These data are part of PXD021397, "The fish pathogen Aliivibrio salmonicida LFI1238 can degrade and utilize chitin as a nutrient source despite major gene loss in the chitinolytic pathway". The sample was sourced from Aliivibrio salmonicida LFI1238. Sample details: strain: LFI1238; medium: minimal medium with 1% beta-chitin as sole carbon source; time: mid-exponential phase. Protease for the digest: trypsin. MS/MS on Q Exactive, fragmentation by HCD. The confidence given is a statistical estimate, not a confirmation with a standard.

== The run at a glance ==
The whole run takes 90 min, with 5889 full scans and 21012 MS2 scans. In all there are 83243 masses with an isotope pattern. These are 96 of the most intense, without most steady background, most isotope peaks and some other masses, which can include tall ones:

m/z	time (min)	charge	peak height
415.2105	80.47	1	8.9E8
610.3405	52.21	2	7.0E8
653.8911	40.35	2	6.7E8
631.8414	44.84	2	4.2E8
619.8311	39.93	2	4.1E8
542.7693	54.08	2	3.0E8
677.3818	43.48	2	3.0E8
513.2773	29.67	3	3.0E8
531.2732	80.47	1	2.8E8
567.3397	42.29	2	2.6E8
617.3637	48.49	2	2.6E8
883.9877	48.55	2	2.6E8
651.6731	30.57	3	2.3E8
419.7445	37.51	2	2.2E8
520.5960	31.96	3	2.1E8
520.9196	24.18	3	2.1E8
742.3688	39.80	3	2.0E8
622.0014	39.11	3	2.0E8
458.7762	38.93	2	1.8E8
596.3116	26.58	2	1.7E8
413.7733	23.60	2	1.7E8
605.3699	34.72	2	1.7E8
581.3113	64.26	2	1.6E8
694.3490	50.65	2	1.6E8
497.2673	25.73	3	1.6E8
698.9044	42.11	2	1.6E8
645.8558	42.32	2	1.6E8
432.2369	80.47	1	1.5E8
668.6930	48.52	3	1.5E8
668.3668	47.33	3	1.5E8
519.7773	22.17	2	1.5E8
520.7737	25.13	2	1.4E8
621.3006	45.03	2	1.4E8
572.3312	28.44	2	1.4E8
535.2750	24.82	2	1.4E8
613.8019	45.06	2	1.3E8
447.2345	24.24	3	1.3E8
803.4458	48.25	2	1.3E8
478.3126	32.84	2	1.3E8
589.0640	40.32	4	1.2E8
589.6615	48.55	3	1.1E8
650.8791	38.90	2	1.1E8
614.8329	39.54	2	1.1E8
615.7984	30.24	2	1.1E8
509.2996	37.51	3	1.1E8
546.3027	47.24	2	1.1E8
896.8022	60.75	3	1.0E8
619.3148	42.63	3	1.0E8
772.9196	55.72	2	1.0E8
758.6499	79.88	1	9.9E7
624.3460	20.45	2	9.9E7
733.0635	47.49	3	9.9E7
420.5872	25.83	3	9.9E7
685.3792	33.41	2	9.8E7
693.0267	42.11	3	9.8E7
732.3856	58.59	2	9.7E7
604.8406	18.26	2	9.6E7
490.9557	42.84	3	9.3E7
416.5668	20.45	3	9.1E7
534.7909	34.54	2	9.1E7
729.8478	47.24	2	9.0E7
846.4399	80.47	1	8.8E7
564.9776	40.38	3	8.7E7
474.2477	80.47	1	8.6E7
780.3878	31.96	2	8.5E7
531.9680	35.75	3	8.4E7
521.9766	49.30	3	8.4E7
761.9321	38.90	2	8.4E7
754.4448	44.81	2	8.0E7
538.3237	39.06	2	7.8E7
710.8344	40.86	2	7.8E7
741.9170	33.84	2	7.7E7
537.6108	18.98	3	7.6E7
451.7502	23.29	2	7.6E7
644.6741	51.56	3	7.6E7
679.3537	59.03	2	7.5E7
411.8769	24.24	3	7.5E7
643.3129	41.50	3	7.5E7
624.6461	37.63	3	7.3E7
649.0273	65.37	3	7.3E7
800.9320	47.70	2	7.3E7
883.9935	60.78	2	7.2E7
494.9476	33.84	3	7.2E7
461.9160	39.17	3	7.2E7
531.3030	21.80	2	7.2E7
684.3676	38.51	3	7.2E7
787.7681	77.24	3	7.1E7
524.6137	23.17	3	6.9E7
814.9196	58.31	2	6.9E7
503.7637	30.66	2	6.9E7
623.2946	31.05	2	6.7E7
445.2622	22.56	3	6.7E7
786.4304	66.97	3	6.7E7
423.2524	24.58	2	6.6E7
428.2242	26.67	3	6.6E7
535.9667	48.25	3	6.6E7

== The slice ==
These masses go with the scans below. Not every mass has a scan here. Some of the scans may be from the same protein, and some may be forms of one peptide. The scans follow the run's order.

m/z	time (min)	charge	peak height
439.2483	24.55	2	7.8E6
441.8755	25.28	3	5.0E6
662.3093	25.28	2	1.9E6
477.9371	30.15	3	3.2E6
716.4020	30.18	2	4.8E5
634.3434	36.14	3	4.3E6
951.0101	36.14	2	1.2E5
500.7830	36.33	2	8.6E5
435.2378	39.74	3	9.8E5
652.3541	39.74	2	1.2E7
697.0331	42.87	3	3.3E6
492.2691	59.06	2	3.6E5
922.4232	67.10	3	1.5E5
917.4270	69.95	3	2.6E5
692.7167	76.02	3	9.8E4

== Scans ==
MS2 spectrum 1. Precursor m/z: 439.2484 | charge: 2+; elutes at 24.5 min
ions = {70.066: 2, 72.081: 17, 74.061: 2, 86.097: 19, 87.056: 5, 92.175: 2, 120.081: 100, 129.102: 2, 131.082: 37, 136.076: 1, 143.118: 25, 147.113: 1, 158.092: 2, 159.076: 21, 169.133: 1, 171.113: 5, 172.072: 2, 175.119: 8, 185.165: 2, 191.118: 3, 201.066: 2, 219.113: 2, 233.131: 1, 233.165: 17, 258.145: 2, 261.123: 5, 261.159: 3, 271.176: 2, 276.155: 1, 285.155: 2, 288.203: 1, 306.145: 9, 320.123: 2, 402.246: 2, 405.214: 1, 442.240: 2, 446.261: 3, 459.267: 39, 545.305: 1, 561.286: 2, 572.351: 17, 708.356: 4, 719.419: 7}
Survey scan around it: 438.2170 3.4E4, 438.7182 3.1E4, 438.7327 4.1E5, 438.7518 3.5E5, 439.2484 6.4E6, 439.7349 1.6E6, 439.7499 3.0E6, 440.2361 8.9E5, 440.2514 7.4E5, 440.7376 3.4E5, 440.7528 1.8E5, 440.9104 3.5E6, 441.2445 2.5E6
First choice: SAFLGNIR 99%
From: 6-phosphogluconate dehydrogenase, decarboxylating (gnd, B6ERV5)
Peak assignments:
imm L/I 86.10
imm N 87.06
imm F 120.08
a2 131.08
internal LG-CO 143.12
y1-NH3 158.09
b2 159.08
internal LG 171.11
internal GN 172.07
y1 175.12
internal AF-CO 191.12
internal AF 219.11
internal FL-CO 233.17
internal FL 261.16
y2-NH3 271.18
internal LGN 285.16
y2 288.20
b3 306.15
y3 402.25
y4-NH3 442.24
y4 459.27
y5 572.35
y6 719.42

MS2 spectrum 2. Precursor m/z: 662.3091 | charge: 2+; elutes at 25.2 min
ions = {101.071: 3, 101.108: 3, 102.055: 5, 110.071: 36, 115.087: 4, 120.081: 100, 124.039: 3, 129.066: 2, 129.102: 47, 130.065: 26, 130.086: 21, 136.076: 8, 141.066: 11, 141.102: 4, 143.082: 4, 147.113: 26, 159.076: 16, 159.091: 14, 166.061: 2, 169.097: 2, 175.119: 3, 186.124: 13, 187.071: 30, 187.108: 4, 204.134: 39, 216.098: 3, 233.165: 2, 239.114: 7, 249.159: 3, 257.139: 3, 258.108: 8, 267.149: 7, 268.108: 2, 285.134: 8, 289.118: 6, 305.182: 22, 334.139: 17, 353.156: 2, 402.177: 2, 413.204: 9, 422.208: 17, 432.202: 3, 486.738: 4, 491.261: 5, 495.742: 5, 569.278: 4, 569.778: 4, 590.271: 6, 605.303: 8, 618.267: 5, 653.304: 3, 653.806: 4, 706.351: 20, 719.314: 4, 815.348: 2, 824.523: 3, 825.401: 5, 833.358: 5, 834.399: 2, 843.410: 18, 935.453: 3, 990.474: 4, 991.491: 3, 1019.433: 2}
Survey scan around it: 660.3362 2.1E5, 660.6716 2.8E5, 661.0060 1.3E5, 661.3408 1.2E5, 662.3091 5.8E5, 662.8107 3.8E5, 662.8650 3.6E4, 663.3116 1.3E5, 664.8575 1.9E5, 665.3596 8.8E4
First choice: GEFFHTNWTGK 99%
From: 6-phosphogluconate dehydrogenase, decarboxylating (gnd, B6ERV5)
Peak assignments:
imm K 101.11
imm E 102.06
imm H 110.07
imm F 120.08
y1-H2O 129.10
y1-NH3 130.09
y1 147.11
a2 159.08
imm W 159.09
y2-H2O 186.12
b2 187.07
y2-NH3 187.11
y2 204.13
internal TN 216.10
internal HT 239.11
internal FH-CO 257.14
internal FH 285.13
y3 305.18
b3 334.14
internal HTN 353.16
internal TNW 402.18
y7-H2O++ 413.20
y7++ 422.21
internal FFH 432.20
y8-H2O++ 486.74
y4 491.26
y8++ 495.74
y9++ 569.28
y9++ 13C 569.78
a5 590.27
y5 605.30
b5 618.27
precursor-H2O++ 653.30
precursor-H2O++ 13C 653.81
y6 706.35
b6 719.31
b7-H2O 815.35
y7-H2O 825.40
b7 833.36
y7 843.41
y8 990.47
b8 1019.43

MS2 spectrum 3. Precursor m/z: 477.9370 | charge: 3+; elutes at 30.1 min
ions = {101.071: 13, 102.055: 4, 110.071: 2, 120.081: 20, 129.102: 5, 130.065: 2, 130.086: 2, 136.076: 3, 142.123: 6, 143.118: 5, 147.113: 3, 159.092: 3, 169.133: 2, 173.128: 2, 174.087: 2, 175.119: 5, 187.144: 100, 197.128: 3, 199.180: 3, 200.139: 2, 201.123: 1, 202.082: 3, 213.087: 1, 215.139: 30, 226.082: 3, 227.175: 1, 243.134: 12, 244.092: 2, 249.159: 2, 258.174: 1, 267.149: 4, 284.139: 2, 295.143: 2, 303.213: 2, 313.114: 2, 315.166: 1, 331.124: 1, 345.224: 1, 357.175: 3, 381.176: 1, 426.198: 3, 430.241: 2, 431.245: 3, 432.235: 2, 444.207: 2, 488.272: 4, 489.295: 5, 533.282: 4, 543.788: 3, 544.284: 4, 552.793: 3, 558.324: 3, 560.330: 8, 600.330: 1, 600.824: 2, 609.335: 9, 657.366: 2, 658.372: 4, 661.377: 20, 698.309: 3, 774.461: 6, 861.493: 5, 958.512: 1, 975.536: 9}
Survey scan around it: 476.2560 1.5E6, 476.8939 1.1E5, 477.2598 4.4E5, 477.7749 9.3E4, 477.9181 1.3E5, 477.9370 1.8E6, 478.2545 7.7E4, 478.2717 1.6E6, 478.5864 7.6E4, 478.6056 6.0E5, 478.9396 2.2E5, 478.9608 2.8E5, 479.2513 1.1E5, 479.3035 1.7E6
First choice: TILENSLTAWRK 99%
From: 6-phosphogluconate dehydrogenase, decarboxylating (gnd, B6ERV5)
Peak assignments:
imm E 102.06
y1-H2O 129.10
y1-NH3 130.09
y1 147.11
imm W 159.09
internal SL-CO 173.13
internal NS-CO 174.09
a2 187.14
b2-H2O 197.13
internal IL-CO 199.18
internal SL 201.12
internal NS 202.08
b2 215.14
internal EN-H2O 226.08
internal IL 227.18
internal LE 243.13
internal EN 244.09
y2 303.21
internal ENS-H2O 313.11
internal NSL 315.17
internal ENS 331.12
internal LEN 357.18
internal LENS 444.21
y8++ 488.27
y3 489.30
y9-H2O++ 543.79
y9-NH3++ 544.28
y9++ 552.79
y4 560.33
y10-H2O++ 600.33
y10-NH3++ 600.82
y10++ 609.34
y11-NH3++ 657.37
y5 661.38
y6 774.46
y7 861.49
y8-NH3 958.51
y8 975.54

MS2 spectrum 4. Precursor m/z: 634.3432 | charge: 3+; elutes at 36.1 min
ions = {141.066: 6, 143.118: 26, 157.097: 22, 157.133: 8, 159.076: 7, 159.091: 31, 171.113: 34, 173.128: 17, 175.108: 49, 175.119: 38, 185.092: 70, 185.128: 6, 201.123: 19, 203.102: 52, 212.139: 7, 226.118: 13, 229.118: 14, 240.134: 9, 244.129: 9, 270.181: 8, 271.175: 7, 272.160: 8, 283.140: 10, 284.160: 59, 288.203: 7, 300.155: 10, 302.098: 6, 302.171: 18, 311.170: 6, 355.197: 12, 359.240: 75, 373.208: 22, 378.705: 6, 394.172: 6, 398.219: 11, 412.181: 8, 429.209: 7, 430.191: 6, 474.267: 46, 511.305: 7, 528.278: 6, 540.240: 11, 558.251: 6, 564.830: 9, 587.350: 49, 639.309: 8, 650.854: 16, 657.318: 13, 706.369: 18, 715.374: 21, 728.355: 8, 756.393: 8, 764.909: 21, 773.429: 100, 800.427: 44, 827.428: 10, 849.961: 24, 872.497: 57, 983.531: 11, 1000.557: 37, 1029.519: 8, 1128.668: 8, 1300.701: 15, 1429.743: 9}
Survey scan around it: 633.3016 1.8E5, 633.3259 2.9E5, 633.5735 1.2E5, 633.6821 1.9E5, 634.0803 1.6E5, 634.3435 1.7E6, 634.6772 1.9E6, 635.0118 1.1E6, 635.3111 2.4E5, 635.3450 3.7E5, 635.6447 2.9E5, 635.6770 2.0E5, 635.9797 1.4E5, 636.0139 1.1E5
First choice: TTVAVEGDKQVWIDALR 99%
From: 6-phosphogluconate dehydrogenase, decarboxylating (gnd, B6ERV5)
Peak assignments:
internal VA-CO 143.12
internal AL-CO 157.13
imm W 159.09
internal VA 171.11
internal TV-CO 173.13
a2 175.11
y1 175.12
b2-H2O 185.09
internal AL 185.13
internal TV 201.12
b2 203.10
internal VE 229.12
internal DK 244.13
internal VAV 270.18
y2-NH3 271.18
internal TVA 272.16
b3-H2O 284.16
y2 288.20
internal AVE 300.16
internal EGD 302.10
b3 302.17
b4-H2O 355.20
y3 359.24
b4 373.21
y6-NH3++ 378.71
internal GDKQ 429.21
internal EGDK 430.19
y4 474.27
y9++ 564.83
y5 587.35
y11++ 650.85
y12-H2O++ 706.37
y12++ 715.37
y13++ 764.91
y6 773.43
y14++ 800.43
y15++ 849.96
y7 872.50
y8-NH3 983.53
y8 1000.56
b10 1029.52
y11 1300.70
y12 1429.74

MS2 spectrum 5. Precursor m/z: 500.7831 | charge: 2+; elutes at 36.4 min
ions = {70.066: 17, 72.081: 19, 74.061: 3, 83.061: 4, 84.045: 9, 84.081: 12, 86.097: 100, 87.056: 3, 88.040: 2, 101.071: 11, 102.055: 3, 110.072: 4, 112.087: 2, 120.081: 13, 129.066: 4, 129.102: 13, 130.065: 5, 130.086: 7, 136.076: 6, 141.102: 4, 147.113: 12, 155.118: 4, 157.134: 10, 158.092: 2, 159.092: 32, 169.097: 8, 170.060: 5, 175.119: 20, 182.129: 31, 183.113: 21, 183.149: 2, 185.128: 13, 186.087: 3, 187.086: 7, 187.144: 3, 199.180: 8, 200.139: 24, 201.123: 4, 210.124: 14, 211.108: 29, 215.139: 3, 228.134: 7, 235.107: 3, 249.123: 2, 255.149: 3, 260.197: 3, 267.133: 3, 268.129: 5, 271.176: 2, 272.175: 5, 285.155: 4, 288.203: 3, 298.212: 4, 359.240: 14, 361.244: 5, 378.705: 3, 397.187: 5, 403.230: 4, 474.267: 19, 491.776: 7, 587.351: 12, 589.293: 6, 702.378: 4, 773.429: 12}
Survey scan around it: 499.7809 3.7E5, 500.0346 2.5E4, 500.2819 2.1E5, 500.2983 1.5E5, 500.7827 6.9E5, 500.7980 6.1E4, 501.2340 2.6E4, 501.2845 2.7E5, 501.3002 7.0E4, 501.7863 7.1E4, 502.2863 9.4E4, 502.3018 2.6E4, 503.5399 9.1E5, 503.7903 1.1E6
Against scan 4, the neutral mass is about 900.46 Da lighter. Shared peaks include scan 4's y1, y2, y3, y4, y5 and y6.
First choice: QVWIDALR 99%
From: 6-phosphogluconate dehydrogenase, decarboxylating (gnd, B6ERV5)
Peak assignments:
imm V 72.08
imm Q-NH3 84.05
imm L/I 86.10
imm D 88.04
a1 101.07
imm R-NH3 112.09
internal AL-CO 157.13
y1-NH3 158.09
imm W 159.09
y1 175.12
internal AL 185.13
a2 200.14
b2-H2O 210.12
b2-NH3 211.11
b2 228.13
y2-NH3 271.18
y2 288.20
y3 359.24
y6-NH3++ 378.71
b3-NH3 397.19
y4 474.27
precursor-H2O++ 491.78
y5 587.35
y6 773.43

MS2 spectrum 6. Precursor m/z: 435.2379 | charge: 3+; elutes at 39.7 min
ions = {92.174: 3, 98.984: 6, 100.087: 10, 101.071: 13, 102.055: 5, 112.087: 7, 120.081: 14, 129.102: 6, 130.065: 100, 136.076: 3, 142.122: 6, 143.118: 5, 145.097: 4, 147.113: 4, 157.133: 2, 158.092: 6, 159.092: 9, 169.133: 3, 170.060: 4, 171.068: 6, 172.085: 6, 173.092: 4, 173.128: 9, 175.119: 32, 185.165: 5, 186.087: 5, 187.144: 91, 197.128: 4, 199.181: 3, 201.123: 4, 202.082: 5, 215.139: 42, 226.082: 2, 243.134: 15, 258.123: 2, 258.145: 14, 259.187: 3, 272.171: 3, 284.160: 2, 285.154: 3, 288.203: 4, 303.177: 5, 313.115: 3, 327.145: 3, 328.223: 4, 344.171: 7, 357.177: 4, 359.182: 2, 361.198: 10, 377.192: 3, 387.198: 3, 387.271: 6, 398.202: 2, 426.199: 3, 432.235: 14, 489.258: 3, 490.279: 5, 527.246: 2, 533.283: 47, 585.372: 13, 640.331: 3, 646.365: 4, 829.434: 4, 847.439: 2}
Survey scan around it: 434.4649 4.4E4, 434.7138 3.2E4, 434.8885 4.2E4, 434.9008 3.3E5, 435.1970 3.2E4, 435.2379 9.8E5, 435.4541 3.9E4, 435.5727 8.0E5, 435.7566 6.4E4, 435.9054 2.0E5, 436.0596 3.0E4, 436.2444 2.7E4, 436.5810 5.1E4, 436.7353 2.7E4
Against scan 3, this peptide measures about 128.10 Da lighter. The peaks in common include scan 3's b2. Shifted by that mass: scan 3's y2 to 175.12 (y1 here), y3 to 361.20 (y2 here), y4 to 432.24 (y3 here), y5 to 533.28 (y4 here), y6 to 646.37 (y5 here).
First choice: TILENSLTAWR 99%
From: 6-phosphogluconate dehydrogenase, decarboxylating (gnd, B6ERV5)
Peak assignments:
imm E 102.06
imm R-NH3 112.09
internal TA-CO 145.10
y1-NH3 158.09
imm W 159.09
internal TA 173.09
internal SL-CO 173.13
y1 175.12
a2 187.14
b2-H2O 197.13
internal SL 201.12
internal NS 202.08
b2 215.14
internal LE 243.13
internal AW 258.12
b3 328.22
y2-NH3 344.17
internal LEN 357.18
y2 361.20
y3 432.24
y4 533.28
b6-H2O 640.33
y5 646.37
y7-H2O 829.43
y7 847.44

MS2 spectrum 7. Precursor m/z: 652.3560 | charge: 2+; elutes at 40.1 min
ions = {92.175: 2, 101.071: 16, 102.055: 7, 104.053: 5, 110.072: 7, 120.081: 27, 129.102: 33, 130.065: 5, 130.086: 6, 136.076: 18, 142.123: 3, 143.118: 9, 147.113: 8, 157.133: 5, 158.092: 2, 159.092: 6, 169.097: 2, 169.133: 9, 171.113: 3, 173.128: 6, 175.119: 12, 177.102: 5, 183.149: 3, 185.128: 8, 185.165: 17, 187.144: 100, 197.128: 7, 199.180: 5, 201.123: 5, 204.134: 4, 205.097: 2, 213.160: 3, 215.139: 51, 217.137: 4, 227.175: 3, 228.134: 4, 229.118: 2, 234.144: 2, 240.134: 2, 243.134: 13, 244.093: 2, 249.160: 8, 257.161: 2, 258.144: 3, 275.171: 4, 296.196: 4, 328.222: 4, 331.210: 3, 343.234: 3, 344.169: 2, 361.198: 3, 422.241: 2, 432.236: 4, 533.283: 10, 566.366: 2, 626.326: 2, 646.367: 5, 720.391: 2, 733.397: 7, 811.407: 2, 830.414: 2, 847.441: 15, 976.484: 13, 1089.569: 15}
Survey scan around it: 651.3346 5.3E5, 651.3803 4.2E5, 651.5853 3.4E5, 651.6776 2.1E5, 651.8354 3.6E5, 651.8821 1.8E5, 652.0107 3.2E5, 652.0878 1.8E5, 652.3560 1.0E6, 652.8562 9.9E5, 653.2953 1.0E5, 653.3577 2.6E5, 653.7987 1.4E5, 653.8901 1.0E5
Same neutral mass as scan 6, in a different charge state and at about the same time. Recurring here: scan 6's b2, b3, y1, y2, y3, y4, y5 and y7.
First choice: TILENSLTAWR 99%
From: 6-phosphogluconate dehydrogenase, decarboxylating (gnd, B6ERV5)
Peak assignments:
imm E 102.06
y1-NH3 158.09
imm W 159.09
internal SL-CO 173.13
y1 175.12
a2 187.14
b2-H2O 197.13
internal IL-CO 199.18
internal SL 201.12
b2 215.14
internal IL 227.18
internal LE 243.13
internal EN 244.09
b3 328.22
y2-NH3 344.17
y2 361.20
y3 432.24
y4 533.28
y5 646.37
y6 733.40
y7-NH3 830.41
y7 847.44
y8 976.48
y9 1089.57

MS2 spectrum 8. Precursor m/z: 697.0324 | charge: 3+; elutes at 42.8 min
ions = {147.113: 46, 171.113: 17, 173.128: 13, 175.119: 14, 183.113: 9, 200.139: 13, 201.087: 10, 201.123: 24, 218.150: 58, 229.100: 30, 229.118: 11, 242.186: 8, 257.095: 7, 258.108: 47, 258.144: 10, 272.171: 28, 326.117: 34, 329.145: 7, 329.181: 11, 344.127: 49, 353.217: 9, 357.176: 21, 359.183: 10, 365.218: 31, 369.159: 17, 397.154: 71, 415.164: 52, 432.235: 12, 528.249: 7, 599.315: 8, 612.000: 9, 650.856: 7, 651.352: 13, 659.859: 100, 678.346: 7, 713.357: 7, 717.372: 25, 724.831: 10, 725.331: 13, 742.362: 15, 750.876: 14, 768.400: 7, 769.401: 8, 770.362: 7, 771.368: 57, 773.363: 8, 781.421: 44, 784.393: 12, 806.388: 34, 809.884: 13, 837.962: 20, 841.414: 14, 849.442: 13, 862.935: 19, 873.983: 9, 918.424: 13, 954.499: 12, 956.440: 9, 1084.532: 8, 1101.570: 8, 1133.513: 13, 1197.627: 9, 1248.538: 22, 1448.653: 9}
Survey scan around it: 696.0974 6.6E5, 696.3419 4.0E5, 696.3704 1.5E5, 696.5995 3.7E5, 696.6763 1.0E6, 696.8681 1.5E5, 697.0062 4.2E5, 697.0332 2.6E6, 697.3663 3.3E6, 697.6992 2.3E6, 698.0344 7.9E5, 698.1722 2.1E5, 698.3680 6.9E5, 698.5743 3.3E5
First choice: C(+39.99)LSALKDQRVEAEQLFAK 75%
From: 6-phosphogluconate dehydrogenase, decarboxylating (gnd, B6ERV5), if the peptide is right
Peak assignments:
y1 147.11
y3++ 183.11
y2-H2O 200.14
internal EA 201.09
y2-NH3 201.12
y2 218.15
a2 229.10
internal VE 229.12
internal LK 242.19
b2 257.10
internal EQ 258.11
b3-H2O 326.12
internal AEQ 329.15
b3 344.13
y3 365.22
b4-H2O 397.15
b4 415.16
b5 528.25
y11-H2O++ 650.86
y11-NH3++ 651.35
y11++ 659.86
y12++ 717.37
b13++ 742.36
b7 771.37
y13++ 781.42
b14++ 806.39
y14++ 837.96
b15++ 862.94

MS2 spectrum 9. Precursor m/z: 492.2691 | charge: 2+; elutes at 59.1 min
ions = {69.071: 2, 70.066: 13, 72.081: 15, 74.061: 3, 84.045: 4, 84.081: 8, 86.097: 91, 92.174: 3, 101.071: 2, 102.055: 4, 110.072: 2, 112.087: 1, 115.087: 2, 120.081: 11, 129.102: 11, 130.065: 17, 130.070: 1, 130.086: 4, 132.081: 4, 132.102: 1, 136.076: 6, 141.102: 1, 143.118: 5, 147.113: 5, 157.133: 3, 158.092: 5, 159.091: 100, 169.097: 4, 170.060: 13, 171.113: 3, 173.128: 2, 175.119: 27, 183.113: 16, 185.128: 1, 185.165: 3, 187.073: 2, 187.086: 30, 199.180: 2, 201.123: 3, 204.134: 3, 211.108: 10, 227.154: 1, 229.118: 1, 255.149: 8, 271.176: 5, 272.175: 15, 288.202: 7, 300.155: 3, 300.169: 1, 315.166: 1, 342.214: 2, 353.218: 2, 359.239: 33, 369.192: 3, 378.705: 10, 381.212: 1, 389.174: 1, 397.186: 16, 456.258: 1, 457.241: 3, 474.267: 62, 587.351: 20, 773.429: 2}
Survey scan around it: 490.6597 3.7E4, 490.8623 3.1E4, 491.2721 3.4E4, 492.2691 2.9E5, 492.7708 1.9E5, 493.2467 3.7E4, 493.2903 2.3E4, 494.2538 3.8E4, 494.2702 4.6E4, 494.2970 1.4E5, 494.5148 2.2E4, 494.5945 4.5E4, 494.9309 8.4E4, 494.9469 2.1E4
Relative to scan 5, this peptide measures about 17.03 Da lighter. Shared peaks include that scan's y1, y2, y3, y4, y5 and y6. Moved by the same mass: scan 5's b2 to 211.11.
First choice: (-17.03)-QVWIDALR 99%
From: 6-phosphogluconate dehydrogenase, decarboxylating (gnd, B6ERV5)
Peak assignments:
imm V 72.08
a1 84.05
imm L/I 86.10
imm Q 101.07
imm R-NH3 112.09
internal AL-CO 157.13
y1-NH3 158.09
imm W 159.09
y1 175.12
a2 183.11
internal AL 185.13
internal DA 187.07
internal ID-CO 201.12
b2 211.11
internal ID 229.12
y2-NH3 271.18
internal WI-CO 272.18
y2 288.20
internal IDA 300.16
internal WI 300.17
y3-NH3 342.21
y3 359.24
a3 369.19
y6-NH3++ 378.71
b3 397.19
y4-H2O 456.26
y4-NH3 457.24
y4 474.27
y5 587.35
y6 773.43

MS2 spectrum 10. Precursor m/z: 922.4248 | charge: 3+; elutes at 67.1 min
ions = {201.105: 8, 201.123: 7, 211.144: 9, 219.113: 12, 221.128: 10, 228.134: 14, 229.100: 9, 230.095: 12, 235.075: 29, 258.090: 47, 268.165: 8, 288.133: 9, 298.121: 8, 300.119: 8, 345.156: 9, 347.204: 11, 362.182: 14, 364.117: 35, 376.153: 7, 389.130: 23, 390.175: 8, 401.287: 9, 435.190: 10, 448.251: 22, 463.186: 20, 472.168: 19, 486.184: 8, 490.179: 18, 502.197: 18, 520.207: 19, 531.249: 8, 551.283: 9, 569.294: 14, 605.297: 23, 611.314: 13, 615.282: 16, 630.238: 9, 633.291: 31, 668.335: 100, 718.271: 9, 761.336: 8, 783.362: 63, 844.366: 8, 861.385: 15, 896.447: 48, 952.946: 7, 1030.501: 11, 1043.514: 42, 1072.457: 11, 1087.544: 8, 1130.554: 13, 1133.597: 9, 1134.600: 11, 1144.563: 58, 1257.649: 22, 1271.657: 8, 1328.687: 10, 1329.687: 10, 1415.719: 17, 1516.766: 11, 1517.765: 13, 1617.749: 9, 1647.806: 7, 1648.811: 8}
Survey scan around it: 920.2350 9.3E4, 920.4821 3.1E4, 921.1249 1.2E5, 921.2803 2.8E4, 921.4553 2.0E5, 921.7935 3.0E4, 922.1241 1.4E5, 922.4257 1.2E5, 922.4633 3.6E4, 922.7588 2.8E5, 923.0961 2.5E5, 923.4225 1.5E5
First choice: SM(+15.99)EVGIPMPC(+57.02)MTSALTFLDGYTTAR 99%
From: 6-phosphogluconate dehydrogenase, decarboxylating (gnd, B6ERV5)
Peak assignments:
internal PM-CO 201.11
internal IP 211.14
internal PM 229.10
internal PC(+57.02)-CO 230.10
b2 235.08
internal PC(+57.02) 258.09
internal GIP 268.17
b3-CH4SO 300.12
y3 347.20
b3 364.12
internal M(+15.99)EV 376.15
internal MPC(+57.02) 389.13
a4 435.19
y4 448.25
b4 463.19
internal PMPC(+57.02) 486.18
internal PC(+57.02)MT 490.18
b5-H2O 502.20
b5 520.21
b6-CH4SO 569.29
a6 605.30
y5 611.31
b6-H2O 615.28
b6 633.29
y6 668.34
internal PMPC(+57.02)MT 718.27
y7 783.36
b8 861.39
y8 896.45
y17++ 952.95
y9 1043.51
y10 1144.56
y11 1257.65
y12 1328.69
y12 13C 1329.69
y13 1415.72
y14 1516.77
y14 13C 1517.77
y15 1647.81
y15 13C 1648.81

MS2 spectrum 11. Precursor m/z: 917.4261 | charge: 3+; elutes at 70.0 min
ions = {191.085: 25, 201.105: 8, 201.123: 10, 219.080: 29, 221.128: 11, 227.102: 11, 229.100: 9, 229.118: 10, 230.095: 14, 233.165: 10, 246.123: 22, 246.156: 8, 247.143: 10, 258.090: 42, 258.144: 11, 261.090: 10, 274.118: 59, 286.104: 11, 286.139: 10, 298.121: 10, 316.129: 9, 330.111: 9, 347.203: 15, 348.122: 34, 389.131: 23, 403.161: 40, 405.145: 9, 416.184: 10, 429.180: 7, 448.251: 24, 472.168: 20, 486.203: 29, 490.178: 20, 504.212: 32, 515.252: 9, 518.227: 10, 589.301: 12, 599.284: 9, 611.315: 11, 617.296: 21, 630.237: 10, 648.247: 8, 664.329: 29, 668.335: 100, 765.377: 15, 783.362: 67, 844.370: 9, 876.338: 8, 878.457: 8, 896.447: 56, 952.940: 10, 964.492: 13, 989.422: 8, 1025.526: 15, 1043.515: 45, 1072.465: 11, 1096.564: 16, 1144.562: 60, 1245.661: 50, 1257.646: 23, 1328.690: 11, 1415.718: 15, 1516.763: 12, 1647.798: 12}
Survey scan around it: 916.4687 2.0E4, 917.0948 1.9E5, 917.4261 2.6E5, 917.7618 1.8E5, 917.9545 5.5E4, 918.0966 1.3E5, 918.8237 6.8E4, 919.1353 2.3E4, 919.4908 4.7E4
First choice: SMEVGIPMPC(+57.02)MTSALTFLDGYTTAR via the M+1 peak 99%
From: 6-phosphogluconate dehydrogenase, decarboxylating (gnd, B6ERV5)
Peak assignments:
a2 191.09
internal PM-CO 201.11
internal EV-CO 201.12
b2 219.08
internal PM 229.10
internal EV 229.12
internal PC(+57.02)-CO 230.10
y2 246.16
internal PC(+57.02) 258.09
internal ME 261.09
internal EVG 286.14
b3-H2O 330.11
y3 347.20
b3 348.12
internal MPC(+57.02) 389.13
b4-H2O 429.18
y4 448.25
b5-H2O 486.20
internal PC(+57.02)MT 490.18
b5 504.21
a6 589.30
b6-H2O 599.28
y5 611.32
b6 617.30
internal PC(+57.02)MTSA 648.25
y6 668.34
y7 783.36
y8 896.45
y17++ 952.94
y9 1043.52
y10 1144.56
y11 1257.65
y12 1328.69
y13 1415.72
y14 1516.76
y15 1647.80

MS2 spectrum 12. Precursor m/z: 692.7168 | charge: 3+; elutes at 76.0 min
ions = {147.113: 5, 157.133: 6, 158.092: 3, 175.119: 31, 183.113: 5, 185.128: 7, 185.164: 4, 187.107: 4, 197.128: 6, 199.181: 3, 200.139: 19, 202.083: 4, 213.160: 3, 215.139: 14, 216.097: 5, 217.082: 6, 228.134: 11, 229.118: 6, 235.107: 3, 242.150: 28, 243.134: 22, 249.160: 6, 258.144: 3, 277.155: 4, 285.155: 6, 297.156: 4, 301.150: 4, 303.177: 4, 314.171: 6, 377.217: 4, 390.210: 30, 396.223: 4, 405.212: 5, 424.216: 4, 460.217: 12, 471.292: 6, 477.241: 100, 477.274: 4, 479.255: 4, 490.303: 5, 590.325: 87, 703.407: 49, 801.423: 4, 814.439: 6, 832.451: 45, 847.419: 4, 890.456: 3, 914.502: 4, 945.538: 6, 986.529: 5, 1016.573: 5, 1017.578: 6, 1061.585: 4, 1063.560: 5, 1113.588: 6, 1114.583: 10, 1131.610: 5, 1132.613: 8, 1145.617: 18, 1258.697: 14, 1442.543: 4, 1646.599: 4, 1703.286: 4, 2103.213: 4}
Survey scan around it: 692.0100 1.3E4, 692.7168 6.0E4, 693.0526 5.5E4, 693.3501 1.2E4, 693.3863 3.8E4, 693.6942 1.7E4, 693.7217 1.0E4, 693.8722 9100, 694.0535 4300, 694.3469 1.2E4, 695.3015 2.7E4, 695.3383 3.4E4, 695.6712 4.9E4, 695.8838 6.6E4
First choice: GALYLNSVIEALEILSSQR 99%
From: HTH-type transcriptional regulator, LysR family (VSAL_I1252, B6EJZ0)
Peak assignments:
internal AL-CO 157.13
y1-NH3 158.09
y1 175.12
internal AL 185.13
internal VI-CO 185.16
internal SV 187.11
internal LN-CO 200.14
internal NS 202.08
internal VI 213.16
internal IE-CO 215.14
internal SQ 216.10
internal LN 228.13
b3 242.15
internal IE 243.13
internal LY-CO 249.16
internal LY 277.16
internal NSV 301.15
y2 303.18
internal IEA 314.17
a4 377.22
y3 390.21
b4 405.21
y4-NH3 460.22
y4 477.24
y5 590.33
y6 703.41
y7-H2O 814.44
y7 832.45
b9-NH3 914.50
y8 945.54
y9 1016.57
y9 13C 1017.58
b11-H2O 1113.59
b11-NH3 1114.58
b11 1131.61
y10 1145.62
y11 1258.70

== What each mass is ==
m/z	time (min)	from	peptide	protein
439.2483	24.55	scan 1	SAFLGNIR	gnd
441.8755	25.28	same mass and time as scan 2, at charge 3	GEFFHTNWTGK	gnd
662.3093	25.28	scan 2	GEFFHTNWTGK	gnd
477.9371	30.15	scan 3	TILENSLTAWRK	gnd
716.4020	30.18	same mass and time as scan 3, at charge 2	TILENSLTAWRK	gnd
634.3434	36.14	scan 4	TTVAVEGDKQVWIDALR	gnd
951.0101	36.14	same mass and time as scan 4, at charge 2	TTVAVEGDKQVWIDALR	gnd
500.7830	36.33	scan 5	QVWIDALR	gnd
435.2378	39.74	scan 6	TILENSLTAWR	gnd
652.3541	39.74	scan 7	TILENSLTAWR	gnd
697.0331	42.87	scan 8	C(+39.99)LSALKDQRVEAEQLFAK (uncertain)	gnd, if the peptide is right
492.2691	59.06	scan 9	(-17.03)-QVWIDALR	gnd
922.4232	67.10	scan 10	SM(+15.99)EVGIPMPC(+57.02)MTSALTFLDGYTTAR	gnd
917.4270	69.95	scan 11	SMEVGIPMPC(+57.02)MTSALTFLDGYTTAR via the M+1 peak	gnd
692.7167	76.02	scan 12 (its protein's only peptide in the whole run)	GALYLNSVIEALEILSSQR	HTH-type transcriptional regulator, LysR family (B6EJZ0) (rests on one peptide)

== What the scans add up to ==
- Scans 1, 2, 3, 4, 5, 6, 7, 9, 10 and 11: 7 peptides of 6-phosphogluconate dehydrogenase, decarboxylating (gnd, B6ERV5). These scans cover residues 306-322, 368-375, 395-406, 411-435 and 461-471 of its 482 residues. Scan 8 may belong here too.